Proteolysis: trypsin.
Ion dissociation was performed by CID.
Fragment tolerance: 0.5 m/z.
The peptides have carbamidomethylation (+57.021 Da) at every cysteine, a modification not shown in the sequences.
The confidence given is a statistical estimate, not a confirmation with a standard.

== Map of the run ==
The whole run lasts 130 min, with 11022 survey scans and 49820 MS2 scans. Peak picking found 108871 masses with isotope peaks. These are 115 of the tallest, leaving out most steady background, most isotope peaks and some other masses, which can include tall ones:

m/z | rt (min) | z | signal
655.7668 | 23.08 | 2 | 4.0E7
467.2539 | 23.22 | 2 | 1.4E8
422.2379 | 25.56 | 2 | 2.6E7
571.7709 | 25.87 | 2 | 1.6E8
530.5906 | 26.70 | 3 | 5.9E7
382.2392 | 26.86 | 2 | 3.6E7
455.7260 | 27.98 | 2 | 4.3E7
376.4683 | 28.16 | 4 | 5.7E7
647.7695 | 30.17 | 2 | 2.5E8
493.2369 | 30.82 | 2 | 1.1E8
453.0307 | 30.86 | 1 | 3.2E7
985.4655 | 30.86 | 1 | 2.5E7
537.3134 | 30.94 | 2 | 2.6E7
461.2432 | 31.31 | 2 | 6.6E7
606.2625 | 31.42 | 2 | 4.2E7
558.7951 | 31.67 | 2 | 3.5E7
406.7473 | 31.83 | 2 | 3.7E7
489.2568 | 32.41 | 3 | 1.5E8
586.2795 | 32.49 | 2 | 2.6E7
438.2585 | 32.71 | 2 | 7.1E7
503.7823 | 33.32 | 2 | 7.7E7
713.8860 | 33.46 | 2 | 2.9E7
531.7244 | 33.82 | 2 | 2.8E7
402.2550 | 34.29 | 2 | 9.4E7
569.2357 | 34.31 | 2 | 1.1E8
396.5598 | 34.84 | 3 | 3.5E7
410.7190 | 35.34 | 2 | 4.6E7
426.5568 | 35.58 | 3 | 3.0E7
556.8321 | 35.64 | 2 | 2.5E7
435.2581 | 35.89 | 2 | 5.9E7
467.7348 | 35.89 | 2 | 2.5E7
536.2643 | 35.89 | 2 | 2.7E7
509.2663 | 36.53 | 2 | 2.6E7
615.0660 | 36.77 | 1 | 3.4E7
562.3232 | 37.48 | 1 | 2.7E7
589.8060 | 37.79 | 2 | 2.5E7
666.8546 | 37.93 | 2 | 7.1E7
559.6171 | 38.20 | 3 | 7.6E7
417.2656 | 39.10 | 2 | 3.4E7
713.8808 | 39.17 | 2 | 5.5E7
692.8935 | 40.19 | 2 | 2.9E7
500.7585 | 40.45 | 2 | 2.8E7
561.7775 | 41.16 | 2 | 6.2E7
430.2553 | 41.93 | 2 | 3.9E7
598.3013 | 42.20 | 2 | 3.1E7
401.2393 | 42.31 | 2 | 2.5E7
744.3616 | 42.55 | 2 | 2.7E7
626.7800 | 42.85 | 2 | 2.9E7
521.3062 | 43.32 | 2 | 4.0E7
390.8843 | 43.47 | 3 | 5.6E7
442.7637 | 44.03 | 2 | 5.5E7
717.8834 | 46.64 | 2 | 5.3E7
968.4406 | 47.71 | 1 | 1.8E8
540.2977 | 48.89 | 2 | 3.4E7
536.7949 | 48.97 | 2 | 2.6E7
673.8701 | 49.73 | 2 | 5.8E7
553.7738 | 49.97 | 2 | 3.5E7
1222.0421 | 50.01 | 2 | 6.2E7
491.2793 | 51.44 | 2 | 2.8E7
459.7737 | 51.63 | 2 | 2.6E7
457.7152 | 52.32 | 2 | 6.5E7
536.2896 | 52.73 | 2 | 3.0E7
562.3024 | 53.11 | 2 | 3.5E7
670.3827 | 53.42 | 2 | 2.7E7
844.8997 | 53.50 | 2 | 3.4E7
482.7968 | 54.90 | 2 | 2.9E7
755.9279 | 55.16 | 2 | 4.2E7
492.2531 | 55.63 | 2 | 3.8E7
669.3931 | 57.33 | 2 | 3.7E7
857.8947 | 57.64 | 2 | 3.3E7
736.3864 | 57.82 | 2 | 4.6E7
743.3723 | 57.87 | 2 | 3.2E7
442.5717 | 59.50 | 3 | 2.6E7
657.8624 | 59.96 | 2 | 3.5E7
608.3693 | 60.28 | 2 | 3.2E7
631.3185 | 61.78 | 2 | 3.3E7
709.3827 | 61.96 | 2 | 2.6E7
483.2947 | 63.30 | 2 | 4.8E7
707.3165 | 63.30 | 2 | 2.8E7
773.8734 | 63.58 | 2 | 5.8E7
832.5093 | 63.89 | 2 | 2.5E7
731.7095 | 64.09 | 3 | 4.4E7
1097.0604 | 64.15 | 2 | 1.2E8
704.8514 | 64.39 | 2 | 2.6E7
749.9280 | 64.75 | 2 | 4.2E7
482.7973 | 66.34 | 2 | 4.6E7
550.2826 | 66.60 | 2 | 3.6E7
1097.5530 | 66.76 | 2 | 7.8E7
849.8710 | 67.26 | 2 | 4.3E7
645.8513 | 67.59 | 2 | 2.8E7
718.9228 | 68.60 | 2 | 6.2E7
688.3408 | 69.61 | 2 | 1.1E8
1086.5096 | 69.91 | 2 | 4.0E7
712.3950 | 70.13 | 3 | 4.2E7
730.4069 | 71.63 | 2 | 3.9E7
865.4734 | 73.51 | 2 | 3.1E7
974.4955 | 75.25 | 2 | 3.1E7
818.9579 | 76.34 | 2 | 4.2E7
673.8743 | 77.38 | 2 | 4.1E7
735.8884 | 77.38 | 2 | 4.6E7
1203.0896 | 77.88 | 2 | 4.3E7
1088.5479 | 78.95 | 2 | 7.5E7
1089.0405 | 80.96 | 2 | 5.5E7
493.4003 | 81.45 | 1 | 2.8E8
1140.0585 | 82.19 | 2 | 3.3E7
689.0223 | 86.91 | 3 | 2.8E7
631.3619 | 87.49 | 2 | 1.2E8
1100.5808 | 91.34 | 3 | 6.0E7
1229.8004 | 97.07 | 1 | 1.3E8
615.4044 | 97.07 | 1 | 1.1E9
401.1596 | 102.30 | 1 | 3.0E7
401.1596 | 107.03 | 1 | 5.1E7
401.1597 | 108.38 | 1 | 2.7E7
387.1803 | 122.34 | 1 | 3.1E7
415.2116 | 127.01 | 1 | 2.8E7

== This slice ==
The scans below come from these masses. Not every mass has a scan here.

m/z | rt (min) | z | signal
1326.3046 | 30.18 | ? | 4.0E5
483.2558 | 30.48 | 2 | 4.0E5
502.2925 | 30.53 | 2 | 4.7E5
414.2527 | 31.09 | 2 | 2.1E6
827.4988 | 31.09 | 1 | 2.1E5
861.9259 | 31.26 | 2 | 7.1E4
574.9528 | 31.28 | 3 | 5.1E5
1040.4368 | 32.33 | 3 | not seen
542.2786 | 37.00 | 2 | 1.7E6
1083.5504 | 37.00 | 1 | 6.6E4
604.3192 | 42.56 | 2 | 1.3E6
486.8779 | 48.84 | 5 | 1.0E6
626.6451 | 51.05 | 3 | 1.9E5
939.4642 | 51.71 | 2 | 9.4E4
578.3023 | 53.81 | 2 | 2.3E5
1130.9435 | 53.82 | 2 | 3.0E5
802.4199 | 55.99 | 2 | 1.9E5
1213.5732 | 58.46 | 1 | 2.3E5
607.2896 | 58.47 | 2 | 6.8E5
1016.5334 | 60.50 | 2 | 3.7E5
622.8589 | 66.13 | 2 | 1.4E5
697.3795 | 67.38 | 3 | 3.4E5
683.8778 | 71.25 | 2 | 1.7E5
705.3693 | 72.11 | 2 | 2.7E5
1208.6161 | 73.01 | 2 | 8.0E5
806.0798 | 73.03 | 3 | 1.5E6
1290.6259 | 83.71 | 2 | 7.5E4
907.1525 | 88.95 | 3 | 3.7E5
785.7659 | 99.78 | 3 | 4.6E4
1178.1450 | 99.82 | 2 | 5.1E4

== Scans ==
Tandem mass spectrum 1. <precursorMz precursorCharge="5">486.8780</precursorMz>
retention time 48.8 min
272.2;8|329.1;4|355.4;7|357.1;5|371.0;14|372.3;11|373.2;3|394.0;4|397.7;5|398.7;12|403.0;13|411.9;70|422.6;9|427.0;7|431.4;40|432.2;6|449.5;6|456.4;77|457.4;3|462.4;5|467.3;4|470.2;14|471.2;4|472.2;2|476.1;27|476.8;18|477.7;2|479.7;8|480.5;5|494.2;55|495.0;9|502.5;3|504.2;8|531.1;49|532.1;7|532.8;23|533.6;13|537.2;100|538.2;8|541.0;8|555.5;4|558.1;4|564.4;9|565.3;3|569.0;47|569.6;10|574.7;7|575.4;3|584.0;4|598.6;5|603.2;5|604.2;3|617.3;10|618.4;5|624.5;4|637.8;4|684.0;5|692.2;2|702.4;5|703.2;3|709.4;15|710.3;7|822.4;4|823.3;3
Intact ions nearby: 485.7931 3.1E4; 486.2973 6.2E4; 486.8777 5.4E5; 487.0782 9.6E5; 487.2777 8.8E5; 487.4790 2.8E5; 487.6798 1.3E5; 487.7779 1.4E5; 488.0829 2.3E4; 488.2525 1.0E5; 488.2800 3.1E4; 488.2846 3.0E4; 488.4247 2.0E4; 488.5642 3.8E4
Candidates:
- GTLRPLAIELTRPPGN[Deamidated]GKPQWK - leaning, 75%
Matched peaks: 272.2 b3; 372.3 y6^2; 411.9 b8^2; 422.6 y11^3; 456.4 y12^3; 494.2 y13^3; 532.8 b10^2; 537.2 y14^3; 709.4 b7; 710.3 b7 13C; 822.4 b8; 823.3 b8 13C

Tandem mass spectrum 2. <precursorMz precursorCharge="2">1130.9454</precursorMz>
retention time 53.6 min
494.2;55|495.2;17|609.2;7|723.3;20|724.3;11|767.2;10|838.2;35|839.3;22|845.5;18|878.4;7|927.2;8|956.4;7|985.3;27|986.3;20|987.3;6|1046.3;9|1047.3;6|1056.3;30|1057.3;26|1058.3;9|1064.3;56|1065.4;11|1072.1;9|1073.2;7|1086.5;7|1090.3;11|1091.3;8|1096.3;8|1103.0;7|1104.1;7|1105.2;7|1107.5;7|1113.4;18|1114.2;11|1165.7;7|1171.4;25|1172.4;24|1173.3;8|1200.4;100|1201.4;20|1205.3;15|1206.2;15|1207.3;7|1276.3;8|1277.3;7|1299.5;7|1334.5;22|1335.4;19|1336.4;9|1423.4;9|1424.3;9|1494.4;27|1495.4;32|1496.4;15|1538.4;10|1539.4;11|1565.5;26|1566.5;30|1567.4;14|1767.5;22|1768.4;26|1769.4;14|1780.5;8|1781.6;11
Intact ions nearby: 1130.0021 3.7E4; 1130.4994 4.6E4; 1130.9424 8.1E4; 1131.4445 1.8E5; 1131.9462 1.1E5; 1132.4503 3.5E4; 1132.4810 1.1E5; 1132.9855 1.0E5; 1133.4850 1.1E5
Candidates:
- YGEMSQACYDAFDNDPYSK - confident, 99%
Matched peaks: 494.2 y4; 495.2 y4 13C; 609.2 y5; 723.3 y6; 724.3 y6 13C; 767.2 b7; 838.2 y7; 839.3 y7 13C; 927.2 b8; 956.4 y16^2; 985.3 y8; 986.3 y8 13C; 1056.3 y9; 1090.3 b9; 1091.3 b9 13C; 1171.4 y10; 1205.3 b10; 1276.3 b11; 1277.3 b11 13C; 1334.5 y11; 1335.4 y11 13C; 1423.4 b12; 1424.3 b12 13C; 1494.4 y12; 1538.4 b13; 1539.4 b13 13C; 1565.5 y13; 1566.5 y13 13C; 1767.5 b15; 1768.4 b15 13C; 1780.5 y15; 1781.6 y15 13C

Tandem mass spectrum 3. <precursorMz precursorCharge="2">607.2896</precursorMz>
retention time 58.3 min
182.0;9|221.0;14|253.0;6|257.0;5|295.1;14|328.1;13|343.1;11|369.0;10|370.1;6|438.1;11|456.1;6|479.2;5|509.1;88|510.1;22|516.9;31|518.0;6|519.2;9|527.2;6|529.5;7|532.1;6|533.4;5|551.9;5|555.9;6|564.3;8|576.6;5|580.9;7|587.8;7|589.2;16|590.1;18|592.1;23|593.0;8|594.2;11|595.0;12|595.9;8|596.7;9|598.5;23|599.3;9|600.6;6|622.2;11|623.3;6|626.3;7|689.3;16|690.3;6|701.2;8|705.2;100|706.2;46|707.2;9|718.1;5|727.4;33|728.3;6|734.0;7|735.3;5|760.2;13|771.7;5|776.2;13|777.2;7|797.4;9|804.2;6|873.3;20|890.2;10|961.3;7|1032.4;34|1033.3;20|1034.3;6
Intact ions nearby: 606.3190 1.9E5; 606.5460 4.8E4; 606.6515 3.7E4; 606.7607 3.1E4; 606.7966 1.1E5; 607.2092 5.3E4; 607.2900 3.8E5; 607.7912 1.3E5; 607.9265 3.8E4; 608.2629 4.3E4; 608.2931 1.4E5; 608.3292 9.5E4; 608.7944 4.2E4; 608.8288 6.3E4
Candidates:
- YADELIANAAY - confident, 99%
Matched peaks: 182.0 y1; 253.0 y2; 438.1 y4; 509.1 y5; 510.1 y5 13C; 592.1 b5; 593.0 b5 13C; 598.5 parent-H2O^2; 622.2 y6; 623.3 y6 13C; 705.2 b6; 706.2 b6 13C; 735.3 y7; 776.2 b7; 777.2 b7 13C; 873.3 b8-NH3; 890.2 b8; 1032.4 b10; 1033.3 b10 13C

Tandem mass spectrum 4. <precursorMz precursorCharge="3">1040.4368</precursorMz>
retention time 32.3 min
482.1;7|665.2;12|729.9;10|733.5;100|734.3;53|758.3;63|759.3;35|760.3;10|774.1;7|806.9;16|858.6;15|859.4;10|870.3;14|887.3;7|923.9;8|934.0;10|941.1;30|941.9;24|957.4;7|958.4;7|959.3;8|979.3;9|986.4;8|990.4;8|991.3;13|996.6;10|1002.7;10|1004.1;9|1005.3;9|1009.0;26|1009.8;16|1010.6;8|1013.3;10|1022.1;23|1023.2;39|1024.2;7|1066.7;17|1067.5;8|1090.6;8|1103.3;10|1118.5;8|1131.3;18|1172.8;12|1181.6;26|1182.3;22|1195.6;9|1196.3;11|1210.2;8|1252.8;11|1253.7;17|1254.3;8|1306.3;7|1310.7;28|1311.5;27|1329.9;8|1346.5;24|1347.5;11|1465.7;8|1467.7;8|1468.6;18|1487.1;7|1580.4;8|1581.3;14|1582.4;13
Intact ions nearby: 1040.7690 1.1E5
Candidates:
- LADEADDEEDGDEGEAEKDEAQPSAQEVK - fairly confident, 90%
Matched peaks: 482.1 b5-H2O; 729.9 y13^2; 758.3 y7; 759.3 y7 13C; 858.6 y16^2; 941.1 y26^3; 957.4 y9; 979.3 y27^3; 1066.7 y20^2; 1103.3 b10; 1131.3 y21^2; 1181.6 b22^2; 1195.6 y22^2; 1310.7 y24^2; 1346.5 y25^2; 1487.1 b28^2

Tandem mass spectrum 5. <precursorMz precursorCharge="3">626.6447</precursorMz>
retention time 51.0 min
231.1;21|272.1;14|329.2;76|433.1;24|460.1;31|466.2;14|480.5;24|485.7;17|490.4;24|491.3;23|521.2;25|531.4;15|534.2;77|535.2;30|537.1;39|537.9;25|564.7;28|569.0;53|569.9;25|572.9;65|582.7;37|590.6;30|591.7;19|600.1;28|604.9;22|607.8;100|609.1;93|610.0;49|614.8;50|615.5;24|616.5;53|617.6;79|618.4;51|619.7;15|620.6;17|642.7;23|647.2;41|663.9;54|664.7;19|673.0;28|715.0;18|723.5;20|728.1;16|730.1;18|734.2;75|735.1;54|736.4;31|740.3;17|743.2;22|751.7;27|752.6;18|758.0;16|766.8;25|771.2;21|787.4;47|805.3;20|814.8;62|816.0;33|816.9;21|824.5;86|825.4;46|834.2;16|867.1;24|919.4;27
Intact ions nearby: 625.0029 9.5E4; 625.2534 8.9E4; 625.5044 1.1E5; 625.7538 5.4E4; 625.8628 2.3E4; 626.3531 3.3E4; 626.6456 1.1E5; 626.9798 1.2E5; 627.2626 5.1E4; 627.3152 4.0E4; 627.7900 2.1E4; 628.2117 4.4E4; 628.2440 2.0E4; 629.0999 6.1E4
Candidates:
- MVYAHFPINASITN[Deamidated]GNK - leaning, 80%
- MVYAHFPINASITNGN[Deamidated]K - doubtful, 15%
Same sequence; the site is what is uncertain.
Matched peaks (best match): 231.1 b2; 433.1 y4; 460.1 y9^2; 480.5 b8^2; 534.2 y5; 535.2 y5 13C; 537.1 b9^2; 572.9 b10^2; 616.5 b11^2; 620.6 parent-H2O^3; 647.2 y6; 673.0 b12^2; 723.5 b13^2; 734.2 y7; 743.2 y14^2; 805.3 y8; 824.5 y15^2; 919.4 y9

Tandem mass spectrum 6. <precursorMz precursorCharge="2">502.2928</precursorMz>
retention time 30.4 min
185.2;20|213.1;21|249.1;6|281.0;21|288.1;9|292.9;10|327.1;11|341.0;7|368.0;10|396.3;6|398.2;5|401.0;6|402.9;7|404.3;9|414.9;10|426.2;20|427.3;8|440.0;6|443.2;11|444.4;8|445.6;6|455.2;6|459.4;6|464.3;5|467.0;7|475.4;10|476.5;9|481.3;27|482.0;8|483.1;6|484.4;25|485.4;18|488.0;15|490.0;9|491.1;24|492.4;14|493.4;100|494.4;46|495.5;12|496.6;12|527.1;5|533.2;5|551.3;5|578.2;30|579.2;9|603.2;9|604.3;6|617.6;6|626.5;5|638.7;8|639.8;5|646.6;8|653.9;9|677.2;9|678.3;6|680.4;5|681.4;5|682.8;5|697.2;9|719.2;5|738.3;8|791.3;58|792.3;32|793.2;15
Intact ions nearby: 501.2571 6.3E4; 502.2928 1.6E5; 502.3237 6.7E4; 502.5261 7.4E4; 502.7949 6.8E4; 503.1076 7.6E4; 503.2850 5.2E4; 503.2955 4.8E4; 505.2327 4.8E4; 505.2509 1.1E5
Candidates:
- IVNVSSSLGK - fairly confident, 90%
Matched peaks: 213.1 b2; 327.1 b3; 398.2 a4; 404.3 y4; 426.2 b4; 427.3 b4 13C; 491.1 y5; 493.4 parent-H2O^2; 578.2 y6; 579.2 y6 13C; 677.2 y7; 791.3 y8; 792.3 y8 13C

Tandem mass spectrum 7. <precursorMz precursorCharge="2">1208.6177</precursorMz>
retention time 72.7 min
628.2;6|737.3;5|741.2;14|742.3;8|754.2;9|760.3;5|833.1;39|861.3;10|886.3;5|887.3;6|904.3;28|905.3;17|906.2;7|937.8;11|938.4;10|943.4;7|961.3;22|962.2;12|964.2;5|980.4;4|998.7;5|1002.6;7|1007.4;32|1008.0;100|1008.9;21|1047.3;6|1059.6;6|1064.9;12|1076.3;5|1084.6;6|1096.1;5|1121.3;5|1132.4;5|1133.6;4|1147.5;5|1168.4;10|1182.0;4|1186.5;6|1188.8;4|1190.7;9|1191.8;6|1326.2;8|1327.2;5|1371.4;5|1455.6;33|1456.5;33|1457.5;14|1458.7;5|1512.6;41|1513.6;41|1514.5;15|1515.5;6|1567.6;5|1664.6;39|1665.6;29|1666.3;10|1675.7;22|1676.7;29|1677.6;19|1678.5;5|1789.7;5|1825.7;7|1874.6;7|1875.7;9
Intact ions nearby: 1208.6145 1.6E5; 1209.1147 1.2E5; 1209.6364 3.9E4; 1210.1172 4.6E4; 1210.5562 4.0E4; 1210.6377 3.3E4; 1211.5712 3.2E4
Candidates:
- SSLDPQIYGPPESAITTELIER - confident, 99%
Matched peaks: 628.2 b6; 741.2 b7; 760.3 y6; 861.3 y7; 886.3 b8-H2O; 887.3 b8-NH3; 904.3 b8; 905.3 b8 13C; 943.4 b9-H2O; 961.3 b9; 962.2 b9 13C; 1008.0 y18^2; 1064.9 y19^2; 1132.4 y10; 1371.4 b13; 1455.6 y13; 1456.5 y13 13C; 1512.6 y14; 1513.6 y14 13C; 1675.7 y15

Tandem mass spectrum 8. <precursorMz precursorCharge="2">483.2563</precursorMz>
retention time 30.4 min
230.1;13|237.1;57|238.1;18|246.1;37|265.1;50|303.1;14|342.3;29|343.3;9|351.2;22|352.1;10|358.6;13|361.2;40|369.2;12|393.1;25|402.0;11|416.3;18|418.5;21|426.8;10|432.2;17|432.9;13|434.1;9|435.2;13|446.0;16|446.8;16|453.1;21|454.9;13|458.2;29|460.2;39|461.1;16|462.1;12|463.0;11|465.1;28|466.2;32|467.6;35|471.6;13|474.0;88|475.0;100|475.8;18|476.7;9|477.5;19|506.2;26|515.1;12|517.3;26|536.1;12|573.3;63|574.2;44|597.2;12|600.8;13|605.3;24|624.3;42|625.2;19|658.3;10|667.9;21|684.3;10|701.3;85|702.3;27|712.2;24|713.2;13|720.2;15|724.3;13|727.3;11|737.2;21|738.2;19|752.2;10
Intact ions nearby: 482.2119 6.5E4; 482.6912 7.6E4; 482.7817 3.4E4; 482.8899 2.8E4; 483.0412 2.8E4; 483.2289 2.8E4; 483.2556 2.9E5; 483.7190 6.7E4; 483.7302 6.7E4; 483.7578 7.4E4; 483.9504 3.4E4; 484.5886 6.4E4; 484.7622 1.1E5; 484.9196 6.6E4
Candidates:
- TYQLVDAR - confident, 99%
Matched peaks: 237.1 a2; 246.1 y2; 265.1 b2; 361.2 y3; 393.1 b3; 460.2 y4; 461.1 y4 13C; 474.0 parent-H2O^2; 506.2 b4; 573.3 y5; 605.3 b5; 684.3 y6-NH3; 701.3 y6

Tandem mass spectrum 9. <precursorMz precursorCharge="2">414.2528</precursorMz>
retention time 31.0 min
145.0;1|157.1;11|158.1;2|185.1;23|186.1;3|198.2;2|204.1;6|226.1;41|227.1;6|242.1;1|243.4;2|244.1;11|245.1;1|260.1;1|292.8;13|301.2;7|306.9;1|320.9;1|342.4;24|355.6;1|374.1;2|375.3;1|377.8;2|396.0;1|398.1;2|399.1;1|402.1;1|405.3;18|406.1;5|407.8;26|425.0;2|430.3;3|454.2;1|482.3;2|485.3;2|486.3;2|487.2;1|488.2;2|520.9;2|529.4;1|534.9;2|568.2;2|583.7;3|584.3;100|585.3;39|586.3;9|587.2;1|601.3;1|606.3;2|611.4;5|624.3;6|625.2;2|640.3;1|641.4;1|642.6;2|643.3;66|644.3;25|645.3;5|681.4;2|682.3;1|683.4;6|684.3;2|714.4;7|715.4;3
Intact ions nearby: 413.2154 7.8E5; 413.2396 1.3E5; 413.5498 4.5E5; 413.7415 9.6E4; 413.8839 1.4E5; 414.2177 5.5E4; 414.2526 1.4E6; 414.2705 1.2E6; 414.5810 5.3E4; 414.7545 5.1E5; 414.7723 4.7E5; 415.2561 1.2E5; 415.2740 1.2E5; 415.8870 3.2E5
Candidates:
- LAGGVAVIQ - fairly confident, 90%
- GSVPIGIGK - doubtful, 5%
Different peptides fit this precursor.
Matched peaks (best match): 157.1 a2; 185.1 b2; 405.3 parent-H2O^2; 430.3 y4; 643.3 y7; 644.3 y7 13C; 714.4 y8; 715.4 y8 13C

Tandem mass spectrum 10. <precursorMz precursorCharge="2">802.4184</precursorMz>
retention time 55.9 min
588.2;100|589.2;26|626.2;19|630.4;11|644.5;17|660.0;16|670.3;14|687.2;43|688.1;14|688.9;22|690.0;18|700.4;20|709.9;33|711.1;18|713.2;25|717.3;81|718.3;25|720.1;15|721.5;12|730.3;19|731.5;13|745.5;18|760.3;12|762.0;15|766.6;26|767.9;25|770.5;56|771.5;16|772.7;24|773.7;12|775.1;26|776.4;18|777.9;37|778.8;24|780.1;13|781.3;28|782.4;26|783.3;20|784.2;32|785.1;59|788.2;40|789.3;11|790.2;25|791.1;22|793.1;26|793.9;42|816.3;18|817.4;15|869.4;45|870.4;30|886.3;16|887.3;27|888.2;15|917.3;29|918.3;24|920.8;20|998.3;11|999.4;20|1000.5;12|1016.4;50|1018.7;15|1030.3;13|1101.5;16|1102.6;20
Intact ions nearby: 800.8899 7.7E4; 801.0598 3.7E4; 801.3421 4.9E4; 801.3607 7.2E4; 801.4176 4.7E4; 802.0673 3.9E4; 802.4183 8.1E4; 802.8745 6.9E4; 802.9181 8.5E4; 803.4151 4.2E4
Candidates:
- NLQFALTVEPENTK - confident, 99%
Matched peaks: 588.2 y5; 589.2 y5 13C; 670.3 b6-NH3; 687.2 b6; 688.1 b6 13C; 717.3 y6; 718.3 y6 13C; 788.2 b7; 789.3 b7 13C; 816.3 y7; 869.4 b8-H2O; 887.3 b8; 888.2 b8 13C; 917.3 y8; 999.4 b9-NH3; 1000.5 b9-NH3 13C; 1016.4 b9; 1101.5 y10

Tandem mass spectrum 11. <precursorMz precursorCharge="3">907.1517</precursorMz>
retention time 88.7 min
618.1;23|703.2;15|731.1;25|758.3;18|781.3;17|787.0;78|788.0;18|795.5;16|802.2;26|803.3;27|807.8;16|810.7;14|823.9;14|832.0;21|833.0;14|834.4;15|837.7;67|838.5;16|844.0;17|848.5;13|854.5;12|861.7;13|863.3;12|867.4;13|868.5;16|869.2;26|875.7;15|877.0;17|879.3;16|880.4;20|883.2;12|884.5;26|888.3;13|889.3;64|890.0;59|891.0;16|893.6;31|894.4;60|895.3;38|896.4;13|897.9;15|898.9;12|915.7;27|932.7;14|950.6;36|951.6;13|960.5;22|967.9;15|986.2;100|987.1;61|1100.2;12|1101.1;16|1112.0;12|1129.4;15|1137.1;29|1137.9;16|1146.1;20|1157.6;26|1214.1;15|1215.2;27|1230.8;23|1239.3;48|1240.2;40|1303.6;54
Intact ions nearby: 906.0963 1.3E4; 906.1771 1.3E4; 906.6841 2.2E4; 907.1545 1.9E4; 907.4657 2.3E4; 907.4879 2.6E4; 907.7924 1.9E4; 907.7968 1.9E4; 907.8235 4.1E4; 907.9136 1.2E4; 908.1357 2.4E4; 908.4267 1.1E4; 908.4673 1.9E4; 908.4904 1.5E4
Candidates:
- EYLDDIAILTGGTVIRDEVGLTLDK - fairly confident, 90%
Matched peaks: 787.0 y15^2; 837.7 y16^2; 894.4 y17^2; 950.6 y18^2; 986.2 y19^2; 1100.2 y21^2; 1157.6 y22^2; 1214.1 y23^2

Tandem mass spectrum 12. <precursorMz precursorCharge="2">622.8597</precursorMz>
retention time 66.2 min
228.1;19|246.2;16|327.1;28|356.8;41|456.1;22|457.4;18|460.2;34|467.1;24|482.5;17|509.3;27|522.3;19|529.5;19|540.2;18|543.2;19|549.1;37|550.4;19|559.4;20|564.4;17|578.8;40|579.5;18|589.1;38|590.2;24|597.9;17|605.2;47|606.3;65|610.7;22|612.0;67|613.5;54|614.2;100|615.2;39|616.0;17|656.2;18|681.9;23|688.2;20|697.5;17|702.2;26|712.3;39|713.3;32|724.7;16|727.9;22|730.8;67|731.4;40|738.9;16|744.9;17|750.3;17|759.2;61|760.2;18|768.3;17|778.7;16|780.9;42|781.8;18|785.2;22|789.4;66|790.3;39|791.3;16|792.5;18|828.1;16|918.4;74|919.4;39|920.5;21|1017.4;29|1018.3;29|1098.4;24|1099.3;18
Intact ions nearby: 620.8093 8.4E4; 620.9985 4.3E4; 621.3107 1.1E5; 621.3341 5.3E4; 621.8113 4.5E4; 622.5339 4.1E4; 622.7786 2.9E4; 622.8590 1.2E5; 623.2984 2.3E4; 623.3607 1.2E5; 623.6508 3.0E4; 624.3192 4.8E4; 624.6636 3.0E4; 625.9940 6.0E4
Candidates:
- AGVVESLETLVK - confident, 99%
Matched peaks: 228.1 b3; 246.2 y2; 327.1 b4; 456.1 b5; 460.2 y4; 509.3 y9^2; 543.2 b6; 613.5 parent-H2O^2; 656.2 b7; 702.2 y6; 785.2 b8; 789.4 y7; 790.3 y7 13C; 918.4 y8; 919.4 y8 13C; 1017.4 y9; 1098.4 b11; 1099.3 b11 13C

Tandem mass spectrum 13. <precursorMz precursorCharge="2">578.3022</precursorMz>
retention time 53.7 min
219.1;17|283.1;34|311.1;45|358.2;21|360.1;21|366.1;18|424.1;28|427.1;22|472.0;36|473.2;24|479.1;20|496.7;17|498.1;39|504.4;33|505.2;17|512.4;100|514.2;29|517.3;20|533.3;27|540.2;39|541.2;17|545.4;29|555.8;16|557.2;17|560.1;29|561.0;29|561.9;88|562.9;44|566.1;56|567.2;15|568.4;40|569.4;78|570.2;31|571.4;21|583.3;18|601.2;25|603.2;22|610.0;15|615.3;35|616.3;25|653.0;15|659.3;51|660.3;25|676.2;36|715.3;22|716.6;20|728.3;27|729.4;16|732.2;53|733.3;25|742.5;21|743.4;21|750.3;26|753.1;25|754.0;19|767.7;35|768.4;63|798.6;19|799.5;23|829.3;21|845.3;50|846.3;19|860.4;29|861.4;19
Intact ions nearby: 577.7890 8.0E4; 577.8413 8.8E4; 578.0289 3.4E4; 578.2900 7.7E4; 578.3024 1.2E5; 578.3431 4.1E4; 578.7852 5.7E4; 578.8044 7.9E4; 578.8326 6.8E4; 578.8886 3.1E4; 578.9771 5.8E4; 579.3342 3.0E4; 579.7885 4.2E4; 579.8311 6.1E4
Candidates:
- FYIMQLQGR - confident, 99%
Matched peaks: 283.1 a2; 311.1 b2; 360.1 y3; 424.1 b3; 569.4 parent-H2O^2; 601.2 y5; 732.2 y6; 733.3 y6 13C; 845.3 y7; 846.3 y7 13C

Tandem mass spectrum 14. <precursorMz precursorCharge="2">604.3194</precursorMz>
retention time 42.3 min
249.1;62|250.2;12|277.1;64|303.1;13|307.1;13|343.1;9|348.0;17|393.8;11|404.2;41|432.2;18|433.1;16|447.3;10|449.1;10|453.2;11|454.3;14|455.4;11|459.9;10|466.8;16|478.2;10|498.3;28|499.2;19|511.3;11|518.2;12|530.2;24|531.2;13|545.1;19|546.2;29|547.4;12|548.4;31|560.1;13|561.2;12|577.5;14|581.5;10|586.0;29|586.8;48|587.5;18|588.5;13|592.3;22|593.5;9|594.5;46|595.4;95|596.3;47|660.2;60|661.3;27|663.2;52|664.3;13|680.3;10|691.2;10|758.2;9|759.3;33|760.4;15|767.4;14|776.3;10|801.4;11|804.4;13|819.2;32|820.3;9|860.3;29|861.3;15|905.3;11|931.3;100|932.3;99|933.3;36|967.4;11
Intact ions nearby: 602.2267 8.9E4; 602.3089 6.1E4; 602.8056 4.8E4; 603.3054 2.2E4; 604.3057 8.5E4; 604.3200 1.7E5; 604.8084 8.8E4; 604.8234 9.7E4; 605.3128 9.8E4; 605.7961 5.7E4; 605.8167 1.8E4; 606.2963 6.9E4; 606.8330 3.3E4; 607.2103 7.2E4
Candidates:
- LYATVDIEGAR - confident, 99%
Matched peaks: 249.1 a2; 277.1 b2; 303.1 y3; 348.0 b3; 432.2 y4; 449.1 b4; 530.2 b5-H2O; 545.1 y5; 548.4 b5; 595.4 parent-H2O^2; 660.2 y6; 661.3 y6 13C; 663.2 b6; 664.3 b6 13C; 758.2 b7-H2O; 759.3 y7; 760.4 y7 13C; 776.3 b7; 860.3 y8; 861.3 y8 13C; 905.3 b8; 931.3 y9

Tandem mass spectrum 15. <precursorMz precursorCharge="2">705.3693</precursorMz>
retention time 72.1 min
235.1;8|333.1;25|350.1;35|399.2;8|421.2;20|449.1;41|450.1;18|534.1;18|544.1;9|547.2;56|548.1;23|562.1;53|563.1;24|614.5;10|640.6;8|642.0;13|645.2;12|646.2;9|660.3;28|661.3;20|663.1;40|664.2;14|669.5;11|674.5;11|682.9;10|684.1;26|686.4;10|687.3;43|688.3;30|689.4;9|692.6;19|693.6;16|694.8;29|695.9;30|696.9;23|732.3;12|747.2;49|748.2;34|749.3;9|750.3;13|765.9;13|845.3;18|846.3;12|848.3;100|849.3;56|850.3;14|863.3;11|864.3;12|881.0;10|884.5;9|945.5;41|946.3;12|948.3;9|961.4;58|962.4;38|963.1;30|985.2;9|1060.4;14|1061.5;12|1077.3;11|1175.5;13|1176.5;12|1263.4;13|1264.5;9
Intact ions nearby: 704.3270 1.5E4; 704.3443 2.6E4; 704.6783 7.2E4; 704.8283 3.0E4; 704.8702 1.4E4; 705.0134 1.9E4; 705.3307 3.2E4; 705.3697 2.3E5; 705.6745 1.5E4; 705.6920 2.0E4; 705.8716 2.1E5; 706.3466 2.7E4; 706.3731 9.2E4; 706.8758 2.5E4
Candidates:
- AYDVITSLDVWK - confident, 99%
Matched peaks: 235.1 b2; 333.1 y2; 350.1 b3; 421.2 a4; 449.1 b4; 534.1 a5; 544.1 b5-H2O; 547.2 y4; 548.1 y4 13C; 562.1 b5; 563.1 b5 13C; 645.2 b6-H2O; 660.3 y5; 663.1 b6; 664.2 b6 13C; 732.3 b7-H2O; 747.2 y6; 750.3 b7; 845.3 b8-H2O; 846.3 b8-H2O 13C; 848.3 y7; 849.3 y7 13C; 863.3 b8; 961.4 y8; 962.4 y8 13C; 1060.4 y9; 1061.5 y9 13C; 1077.3 b10; 1175.5 y10; 1263.4 b11; 1264.5 b11 13C

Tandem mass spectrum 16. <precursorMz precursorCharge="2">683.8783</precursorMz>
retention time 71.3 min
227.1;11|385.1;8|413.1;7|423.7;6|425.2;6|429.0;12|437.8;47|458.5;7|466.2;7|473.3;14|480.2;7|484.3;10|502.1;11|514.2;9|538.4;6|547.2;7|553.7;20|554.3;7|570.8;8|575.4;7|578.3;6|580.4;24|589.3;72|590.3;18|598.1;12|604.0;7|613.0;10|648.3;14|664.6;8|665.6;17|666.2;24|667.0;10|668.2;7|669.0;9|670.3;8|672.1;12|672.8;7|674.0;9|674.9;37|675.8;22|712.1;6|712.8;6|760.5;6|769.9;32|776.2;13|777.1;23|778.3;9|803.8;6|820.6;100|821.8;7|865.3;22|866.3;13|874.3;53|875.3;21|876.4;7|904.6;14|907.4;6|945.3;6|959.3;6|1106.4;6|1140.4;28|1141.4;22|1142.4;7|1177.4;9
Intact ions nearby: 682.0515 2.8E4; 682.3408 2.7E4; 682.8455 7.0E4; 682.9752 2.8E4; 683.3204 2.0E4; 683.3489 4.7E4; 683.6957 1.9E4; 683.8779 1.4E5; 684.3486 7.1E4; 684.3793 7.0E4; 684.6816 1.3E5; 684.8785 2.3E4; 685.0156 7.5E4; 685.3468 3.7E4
Candidates:
- LITSSPVMLFMK - fairly confident, 90%
Matched peaks: 227.1 b2; 425.2 y3; 484.3 b5-H2O; 502.1 b5; 538.4 y4; 570.8 y10^2; 674.9 parent-H2O^2; 865.3 y7; 866.3 y7 13C; 1140.4 y10; 1141.4 y10 13C

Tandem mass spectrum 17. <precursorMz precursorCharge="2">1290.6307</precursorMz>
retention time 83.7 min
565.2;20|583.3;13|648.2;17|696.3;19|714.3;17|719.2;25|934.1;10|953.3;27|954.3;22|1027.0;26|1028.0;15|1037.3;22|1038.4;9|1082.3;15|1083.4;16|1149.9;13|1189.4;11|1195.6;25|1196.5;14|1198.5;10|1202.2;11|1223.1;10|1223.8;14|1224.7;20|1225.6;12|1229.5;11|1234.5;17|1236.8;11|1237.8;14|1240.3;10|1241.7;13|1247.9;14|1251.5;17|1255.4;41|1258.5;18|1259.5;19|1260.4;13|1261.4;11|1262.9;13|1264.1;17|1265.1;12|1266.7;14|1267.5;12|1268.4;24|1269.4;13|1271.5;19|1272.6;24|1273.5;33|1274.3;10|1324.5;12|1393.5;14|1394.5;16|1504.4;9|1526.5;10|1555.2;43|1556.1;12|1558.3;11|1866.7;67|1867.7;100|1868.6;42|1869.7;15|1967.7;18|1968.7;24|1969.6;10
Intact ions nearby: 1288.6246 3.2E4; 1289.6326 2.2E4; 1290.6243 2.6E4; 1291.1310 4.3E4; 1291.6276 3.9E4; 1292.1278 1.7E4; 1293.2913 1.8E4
Candidates:
- ALSVELTPDEMAQLESFASADEVK - fairly confident, 90%
Matched peaks: 648.2 y6; 696.3 b7-H2O; 714.3 b7; 719.2 y7; 953.3 y9; 1082.3 y10; 1195.6 y11; 1196.5 y11 13C; 1198.5 y22^2; 1229.5 a12; 1255.4 y23^2; 1394.5 y13; 1866.7 y17; 1967.7 y18; 1968.7 y18 13C

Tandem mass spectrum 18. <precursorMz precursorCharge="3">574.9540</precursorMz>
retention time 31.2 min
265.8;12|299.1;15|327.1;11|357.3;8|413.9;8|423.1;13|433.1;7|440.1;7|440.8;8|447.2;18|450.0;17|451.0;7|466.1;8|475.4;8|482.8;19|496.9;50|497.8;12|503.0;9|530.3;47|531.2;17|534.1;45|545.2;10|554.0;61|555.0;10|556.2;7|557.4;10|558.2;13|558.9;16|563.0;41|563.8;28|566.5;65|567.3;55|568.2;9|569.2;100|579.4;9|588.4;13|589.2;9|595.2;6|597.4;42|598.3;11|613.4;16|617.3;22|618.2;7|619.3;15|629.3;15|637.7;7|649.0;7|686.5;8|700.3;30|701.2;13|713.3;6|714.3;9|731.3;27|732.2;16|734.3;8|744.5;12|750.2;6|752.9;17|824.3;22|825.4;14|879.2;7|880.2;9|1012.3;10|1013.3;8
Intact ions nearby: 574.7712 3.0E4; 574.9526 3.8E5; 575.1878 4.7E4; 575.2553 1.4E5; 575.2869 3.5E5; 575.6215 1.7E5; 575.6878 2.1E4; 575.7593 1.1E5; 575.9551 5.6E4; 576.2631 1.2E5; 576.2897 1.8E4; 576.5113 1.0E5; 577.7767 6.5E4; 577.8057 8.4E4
Candidates:
- AFAHPPEELNSPASQK - confident, 99%
Matched peaks: 265.8 y5^2; 423.1 y8^2; 433.1 y4; 440.1 b8^2; 496.9 b9^2; 530.3 y5; 531.2 y5 13C; 554.0 b10^2; 569.2 parent-H2O^3; 588.4 b11-H2O^2; 597.4 b11^2; 617.3 y6; 618.2 y6 13C; 649.0 y12^2; 713.3 y7-H2O; 714.3 y7-NH3; 731.3 y7; 732.2 y7 13C; 750.2 b7; 752.9 y14^2; 879.2 b8

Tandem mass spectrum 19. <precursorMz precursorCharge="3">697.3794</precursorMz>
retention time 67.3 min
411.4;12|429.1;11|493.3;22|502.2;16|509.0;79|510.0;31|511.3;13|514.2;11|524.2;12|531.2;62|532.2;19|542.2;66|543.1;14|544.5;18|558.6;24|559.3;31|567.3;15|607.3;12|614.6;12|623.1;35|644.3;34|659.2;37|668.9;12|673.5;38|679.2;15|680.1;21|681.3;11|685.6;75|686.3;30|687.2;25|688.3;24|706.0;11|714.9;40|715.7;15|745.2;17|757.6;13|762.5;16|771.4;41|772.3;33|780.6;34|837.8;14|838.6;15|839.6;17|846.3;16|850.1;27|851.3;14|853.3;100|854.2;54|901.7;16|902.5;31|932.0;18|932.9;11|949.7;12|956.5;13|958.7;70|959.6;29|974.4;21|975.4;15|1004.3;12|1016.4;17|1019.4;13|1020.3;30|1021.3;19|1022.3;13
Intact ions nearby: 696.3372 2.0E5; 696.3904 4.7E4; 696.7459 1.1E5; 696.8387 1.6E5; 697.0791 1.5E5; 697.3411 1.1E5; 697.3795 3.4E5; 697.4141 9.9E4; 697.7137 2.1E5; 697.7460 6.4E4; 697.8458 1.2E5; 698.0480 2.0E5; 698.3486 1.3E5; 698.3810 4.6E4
Candidates:
- DRPFVTSSIIGATTLDQLR - fairly confident, 95%
Matched peaks: 502.2 b9^2; 531.2 y4; 532.2 y4 13C; 544.5 y10^2; 623.1 b12^2; 644.3 y5; 659.2 y18^3; 673.5 b13^2; 745.2 y6; 780.6 b15^2; 846.3 y7; 958.7 b18^2

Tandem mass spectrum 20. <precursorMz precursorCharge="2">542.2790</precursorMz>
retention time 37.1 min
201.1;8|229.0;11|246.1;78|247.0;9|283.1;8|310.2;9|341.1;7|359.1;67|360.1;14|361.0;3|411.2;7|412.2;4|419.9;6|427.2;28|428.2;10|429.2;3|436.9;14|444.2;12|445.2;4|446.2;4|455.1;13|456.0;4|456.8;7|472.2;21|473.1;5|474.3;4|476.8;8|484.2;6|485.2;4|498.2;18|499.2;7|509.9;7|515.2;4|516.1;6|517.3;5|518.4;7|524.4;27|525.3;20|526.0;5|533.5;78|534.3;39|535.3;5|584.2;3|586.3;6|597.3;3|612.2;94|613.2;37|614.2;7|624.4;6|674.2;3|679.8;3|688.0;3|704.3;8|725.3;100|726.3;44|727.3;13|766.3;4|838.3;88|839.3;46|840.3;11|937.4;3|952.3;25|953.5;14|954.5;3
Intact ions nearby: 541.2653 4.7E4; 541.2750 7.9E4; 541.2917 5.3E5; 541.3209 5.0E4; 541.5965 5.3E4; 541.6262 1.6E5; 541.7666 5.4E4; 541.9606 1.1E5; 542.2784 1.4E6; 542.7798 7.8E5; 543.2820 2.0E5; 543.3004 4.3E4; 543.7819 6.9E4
Candidates:
- MNLINSTYK - confident, 99%
Matched peaks: 229.0 b2-NH3; 246.1 b2; 310.2 y2; 341.1 b3-H2O; 359.1 b3; 360.1 b3 13C; 411.2 y3; 444.2 a4; 455.1 b4-NH3; 456.0 b4-NH3 13C; 472.2 b4; 473.1 b4 13C; 476.8 y8^2; 498.2 y4; 499.2 y4 13C; 533.5 parent-H2O^2; 586.3 b5; 612.2 y5; 613.2 y5 13C; 725.3 y6; 726.3 y6 13C; 838.3 y7; 839.3 y7 13C; 937.4 b8; 952.3 y8; 953.5 y8 13C

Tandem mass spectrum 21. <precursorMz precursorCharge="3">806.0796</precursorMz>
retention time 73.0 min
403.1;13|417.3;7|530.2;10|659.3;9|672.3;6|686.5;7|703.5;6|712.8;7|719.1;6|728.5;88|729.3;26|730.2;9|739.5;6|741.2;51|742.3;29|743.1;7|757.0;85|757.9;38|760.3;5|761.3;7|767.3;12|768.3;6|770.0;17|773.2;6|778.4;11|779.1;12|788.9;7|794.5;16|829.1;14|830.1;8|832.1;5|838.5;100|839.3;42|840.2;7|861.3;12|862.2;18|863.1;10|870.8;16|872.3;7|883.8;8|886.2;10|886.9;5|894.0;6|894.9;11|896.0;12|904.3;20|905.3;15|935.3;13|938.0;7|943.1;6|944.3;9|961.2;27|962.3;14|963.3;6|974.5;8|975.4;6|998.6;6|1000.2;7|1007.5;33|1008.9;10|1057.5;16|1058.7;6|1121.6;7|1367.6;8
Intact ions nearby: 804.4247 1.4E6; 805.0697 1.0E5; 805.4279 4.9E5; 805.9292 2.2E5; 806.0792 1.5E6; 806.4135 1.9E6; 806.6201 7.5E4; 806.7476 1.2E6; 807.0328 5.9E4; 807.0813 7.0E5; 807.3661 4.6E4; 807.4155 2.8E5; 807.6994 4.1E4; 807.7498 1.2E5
Same neutral mass as scan 7, at another charge and at about the same time. Recurring here: scan 7's b7, b8, b9, y6, y7 and y18^2.
Candidates:
- SSLDPQIYGPPESAITTELIER - confident, 99%
Matched peaks: 403.1 b4; 417.3 y3; 530.2 y4; 659.3 y5; 712.8 b14-H2O^2; 728.5 y13^2; 741.2 b7; 757.0 y14^2; 760.3 y6; 778.4 b15^2; 838.5 y15^2; 861.3 y7; 894.9 y16^2; 904.3 b8; 944.3 b9-NH3 or b18^2; 961.2 b9; 962.3 b9 13C; 974.5 y8; 975.4 y8 13C; 1007.5 y18^2; 1057.5 b20^2

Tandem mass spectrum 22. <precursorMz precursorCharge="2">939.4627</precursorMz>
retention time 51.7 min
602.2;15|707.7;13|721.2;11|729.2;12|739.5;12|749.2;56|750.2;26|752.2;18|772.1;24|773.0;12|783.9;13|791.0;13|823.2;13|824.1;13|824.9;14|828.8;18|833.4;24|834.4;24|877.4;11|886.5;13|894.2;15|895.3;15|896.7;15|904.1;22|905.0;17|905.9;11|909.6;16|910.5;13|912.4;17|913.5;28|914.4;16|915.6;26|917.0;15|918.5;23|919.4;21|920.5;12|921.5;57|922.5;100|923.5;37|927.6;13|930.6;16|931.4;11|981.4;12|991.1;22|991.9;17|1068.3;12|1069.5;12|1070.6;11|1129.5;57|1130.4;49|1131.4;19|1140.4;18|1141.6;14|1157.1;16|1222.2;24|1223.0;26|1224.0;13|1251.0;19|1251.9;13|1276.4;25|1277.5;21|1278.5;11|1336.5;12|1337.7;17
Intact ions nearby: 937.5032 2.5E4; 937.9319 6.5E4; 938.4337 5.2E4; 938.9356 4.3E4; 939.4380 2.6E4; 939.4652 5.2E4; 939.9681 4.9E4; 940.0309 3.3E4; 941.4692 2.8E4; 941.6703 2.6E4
Candidates: no reliable match

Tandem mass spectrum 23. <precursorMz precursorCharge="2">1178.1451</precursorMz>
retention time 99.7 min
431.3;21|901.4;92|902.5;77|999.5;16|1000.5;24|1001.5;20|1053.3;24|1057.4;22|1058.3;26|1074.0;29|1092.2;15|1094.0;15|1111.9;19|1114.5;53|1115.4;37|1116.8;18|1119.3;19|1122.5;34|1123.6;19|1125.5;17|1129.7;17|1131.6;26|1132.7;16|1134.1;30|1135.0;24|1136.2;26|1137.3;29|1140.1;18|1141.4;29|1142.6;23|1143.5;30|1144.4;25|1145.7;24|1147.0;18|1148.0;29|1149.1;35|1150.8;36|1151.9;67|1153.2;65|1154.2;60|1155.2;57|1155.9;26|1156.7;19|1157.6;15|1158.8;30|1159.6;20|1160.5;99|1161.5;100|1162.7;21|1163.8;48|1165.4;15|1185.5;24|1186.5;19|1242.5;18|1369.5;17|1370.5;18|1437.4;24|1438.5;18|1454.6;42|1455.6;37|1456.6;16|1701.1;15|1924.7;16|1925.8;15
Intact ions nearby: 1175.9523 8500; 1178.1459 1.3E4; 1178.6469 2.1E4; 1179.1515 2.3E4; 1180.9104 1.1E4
Candidates:
- ELDALLSDEALANVPFLILGNK - fairly confident, 90%
Matched peaks: 431.3 y4; 901.4 y8; 999.5 y19^2; 1000.5 y9; 1057.4 b10; 1114.5 y10; 1115.4 y10 13C; 1185.5 y11; 1186.5 y11 13C; 1369.5 y13; 1370.5 y13 13C; 1454.6 b14; 1455.6 b14 13C

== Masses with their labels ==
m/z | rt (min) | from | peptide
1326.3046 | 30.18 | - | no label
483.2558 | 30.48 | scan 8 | TYQLVDAR
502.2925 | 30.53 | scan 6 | IVNVSSSLGK
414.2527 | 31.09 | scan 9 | LAGGVAVIQ
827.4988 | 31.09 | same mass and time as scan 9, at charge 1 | LAGGVAVIQ
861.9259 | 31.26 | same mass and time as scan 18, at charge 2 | AFAHPPEELNSPASQK
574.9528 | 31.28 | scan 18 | AFAHPPEELNSPASQK
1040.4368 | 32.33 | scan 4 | LADEADDEEDGDEGEAEKDEAQPSAQEVK
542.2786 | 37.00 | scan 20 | MNLINSTYK
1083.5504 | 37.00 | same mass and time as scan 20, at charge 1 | MNLINSTYK
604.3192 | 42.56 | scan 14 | LYATVDIEGAR
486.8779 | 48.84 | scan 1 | GTLRPLAIELTRPPGN[Deamidated]GKPQWK (uncertain)
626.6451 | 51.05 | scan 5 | MVYAHFPINASITN[Deamidated]GNK (site uncertain)
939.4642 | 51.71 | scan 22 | no label
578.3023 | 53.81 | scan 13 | FYIMQLQGR
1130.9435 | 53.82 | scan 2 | YGEMSQACYDAFDNDPYSK
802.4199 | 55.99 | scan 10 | NLQFALTVEPENTK
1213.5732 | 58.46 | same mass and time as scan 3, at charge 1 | YADELIANAAY
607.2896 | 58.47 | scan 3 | YADELIANAAY
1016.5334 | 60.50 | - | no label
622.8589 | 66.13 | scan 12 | AGVVESLETLVK
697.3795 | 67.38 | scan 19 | DRPFVTSSIIGATTLDQLR
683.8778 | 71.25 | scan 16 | LITSSPVMLFMK
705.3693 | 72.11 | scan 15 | AYDVITSLDVWK
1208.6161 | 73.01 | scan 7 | SSLDPQIYGPPESAITTELIER
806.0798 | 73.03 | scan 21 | SSLDPQIYGPPESAITTELIER
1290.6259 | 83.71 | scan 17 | ALSVELTPDEMAQLESFASADEVK
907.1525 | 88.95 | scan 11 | EYLDDIAILTGGTVIRDEVGLTLDK
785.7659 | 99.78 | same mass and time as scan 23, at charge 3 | ELDALLSDEALANVPFLILGNK
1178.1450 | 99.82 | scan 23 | ELDALLSDEALANVPFLILGNK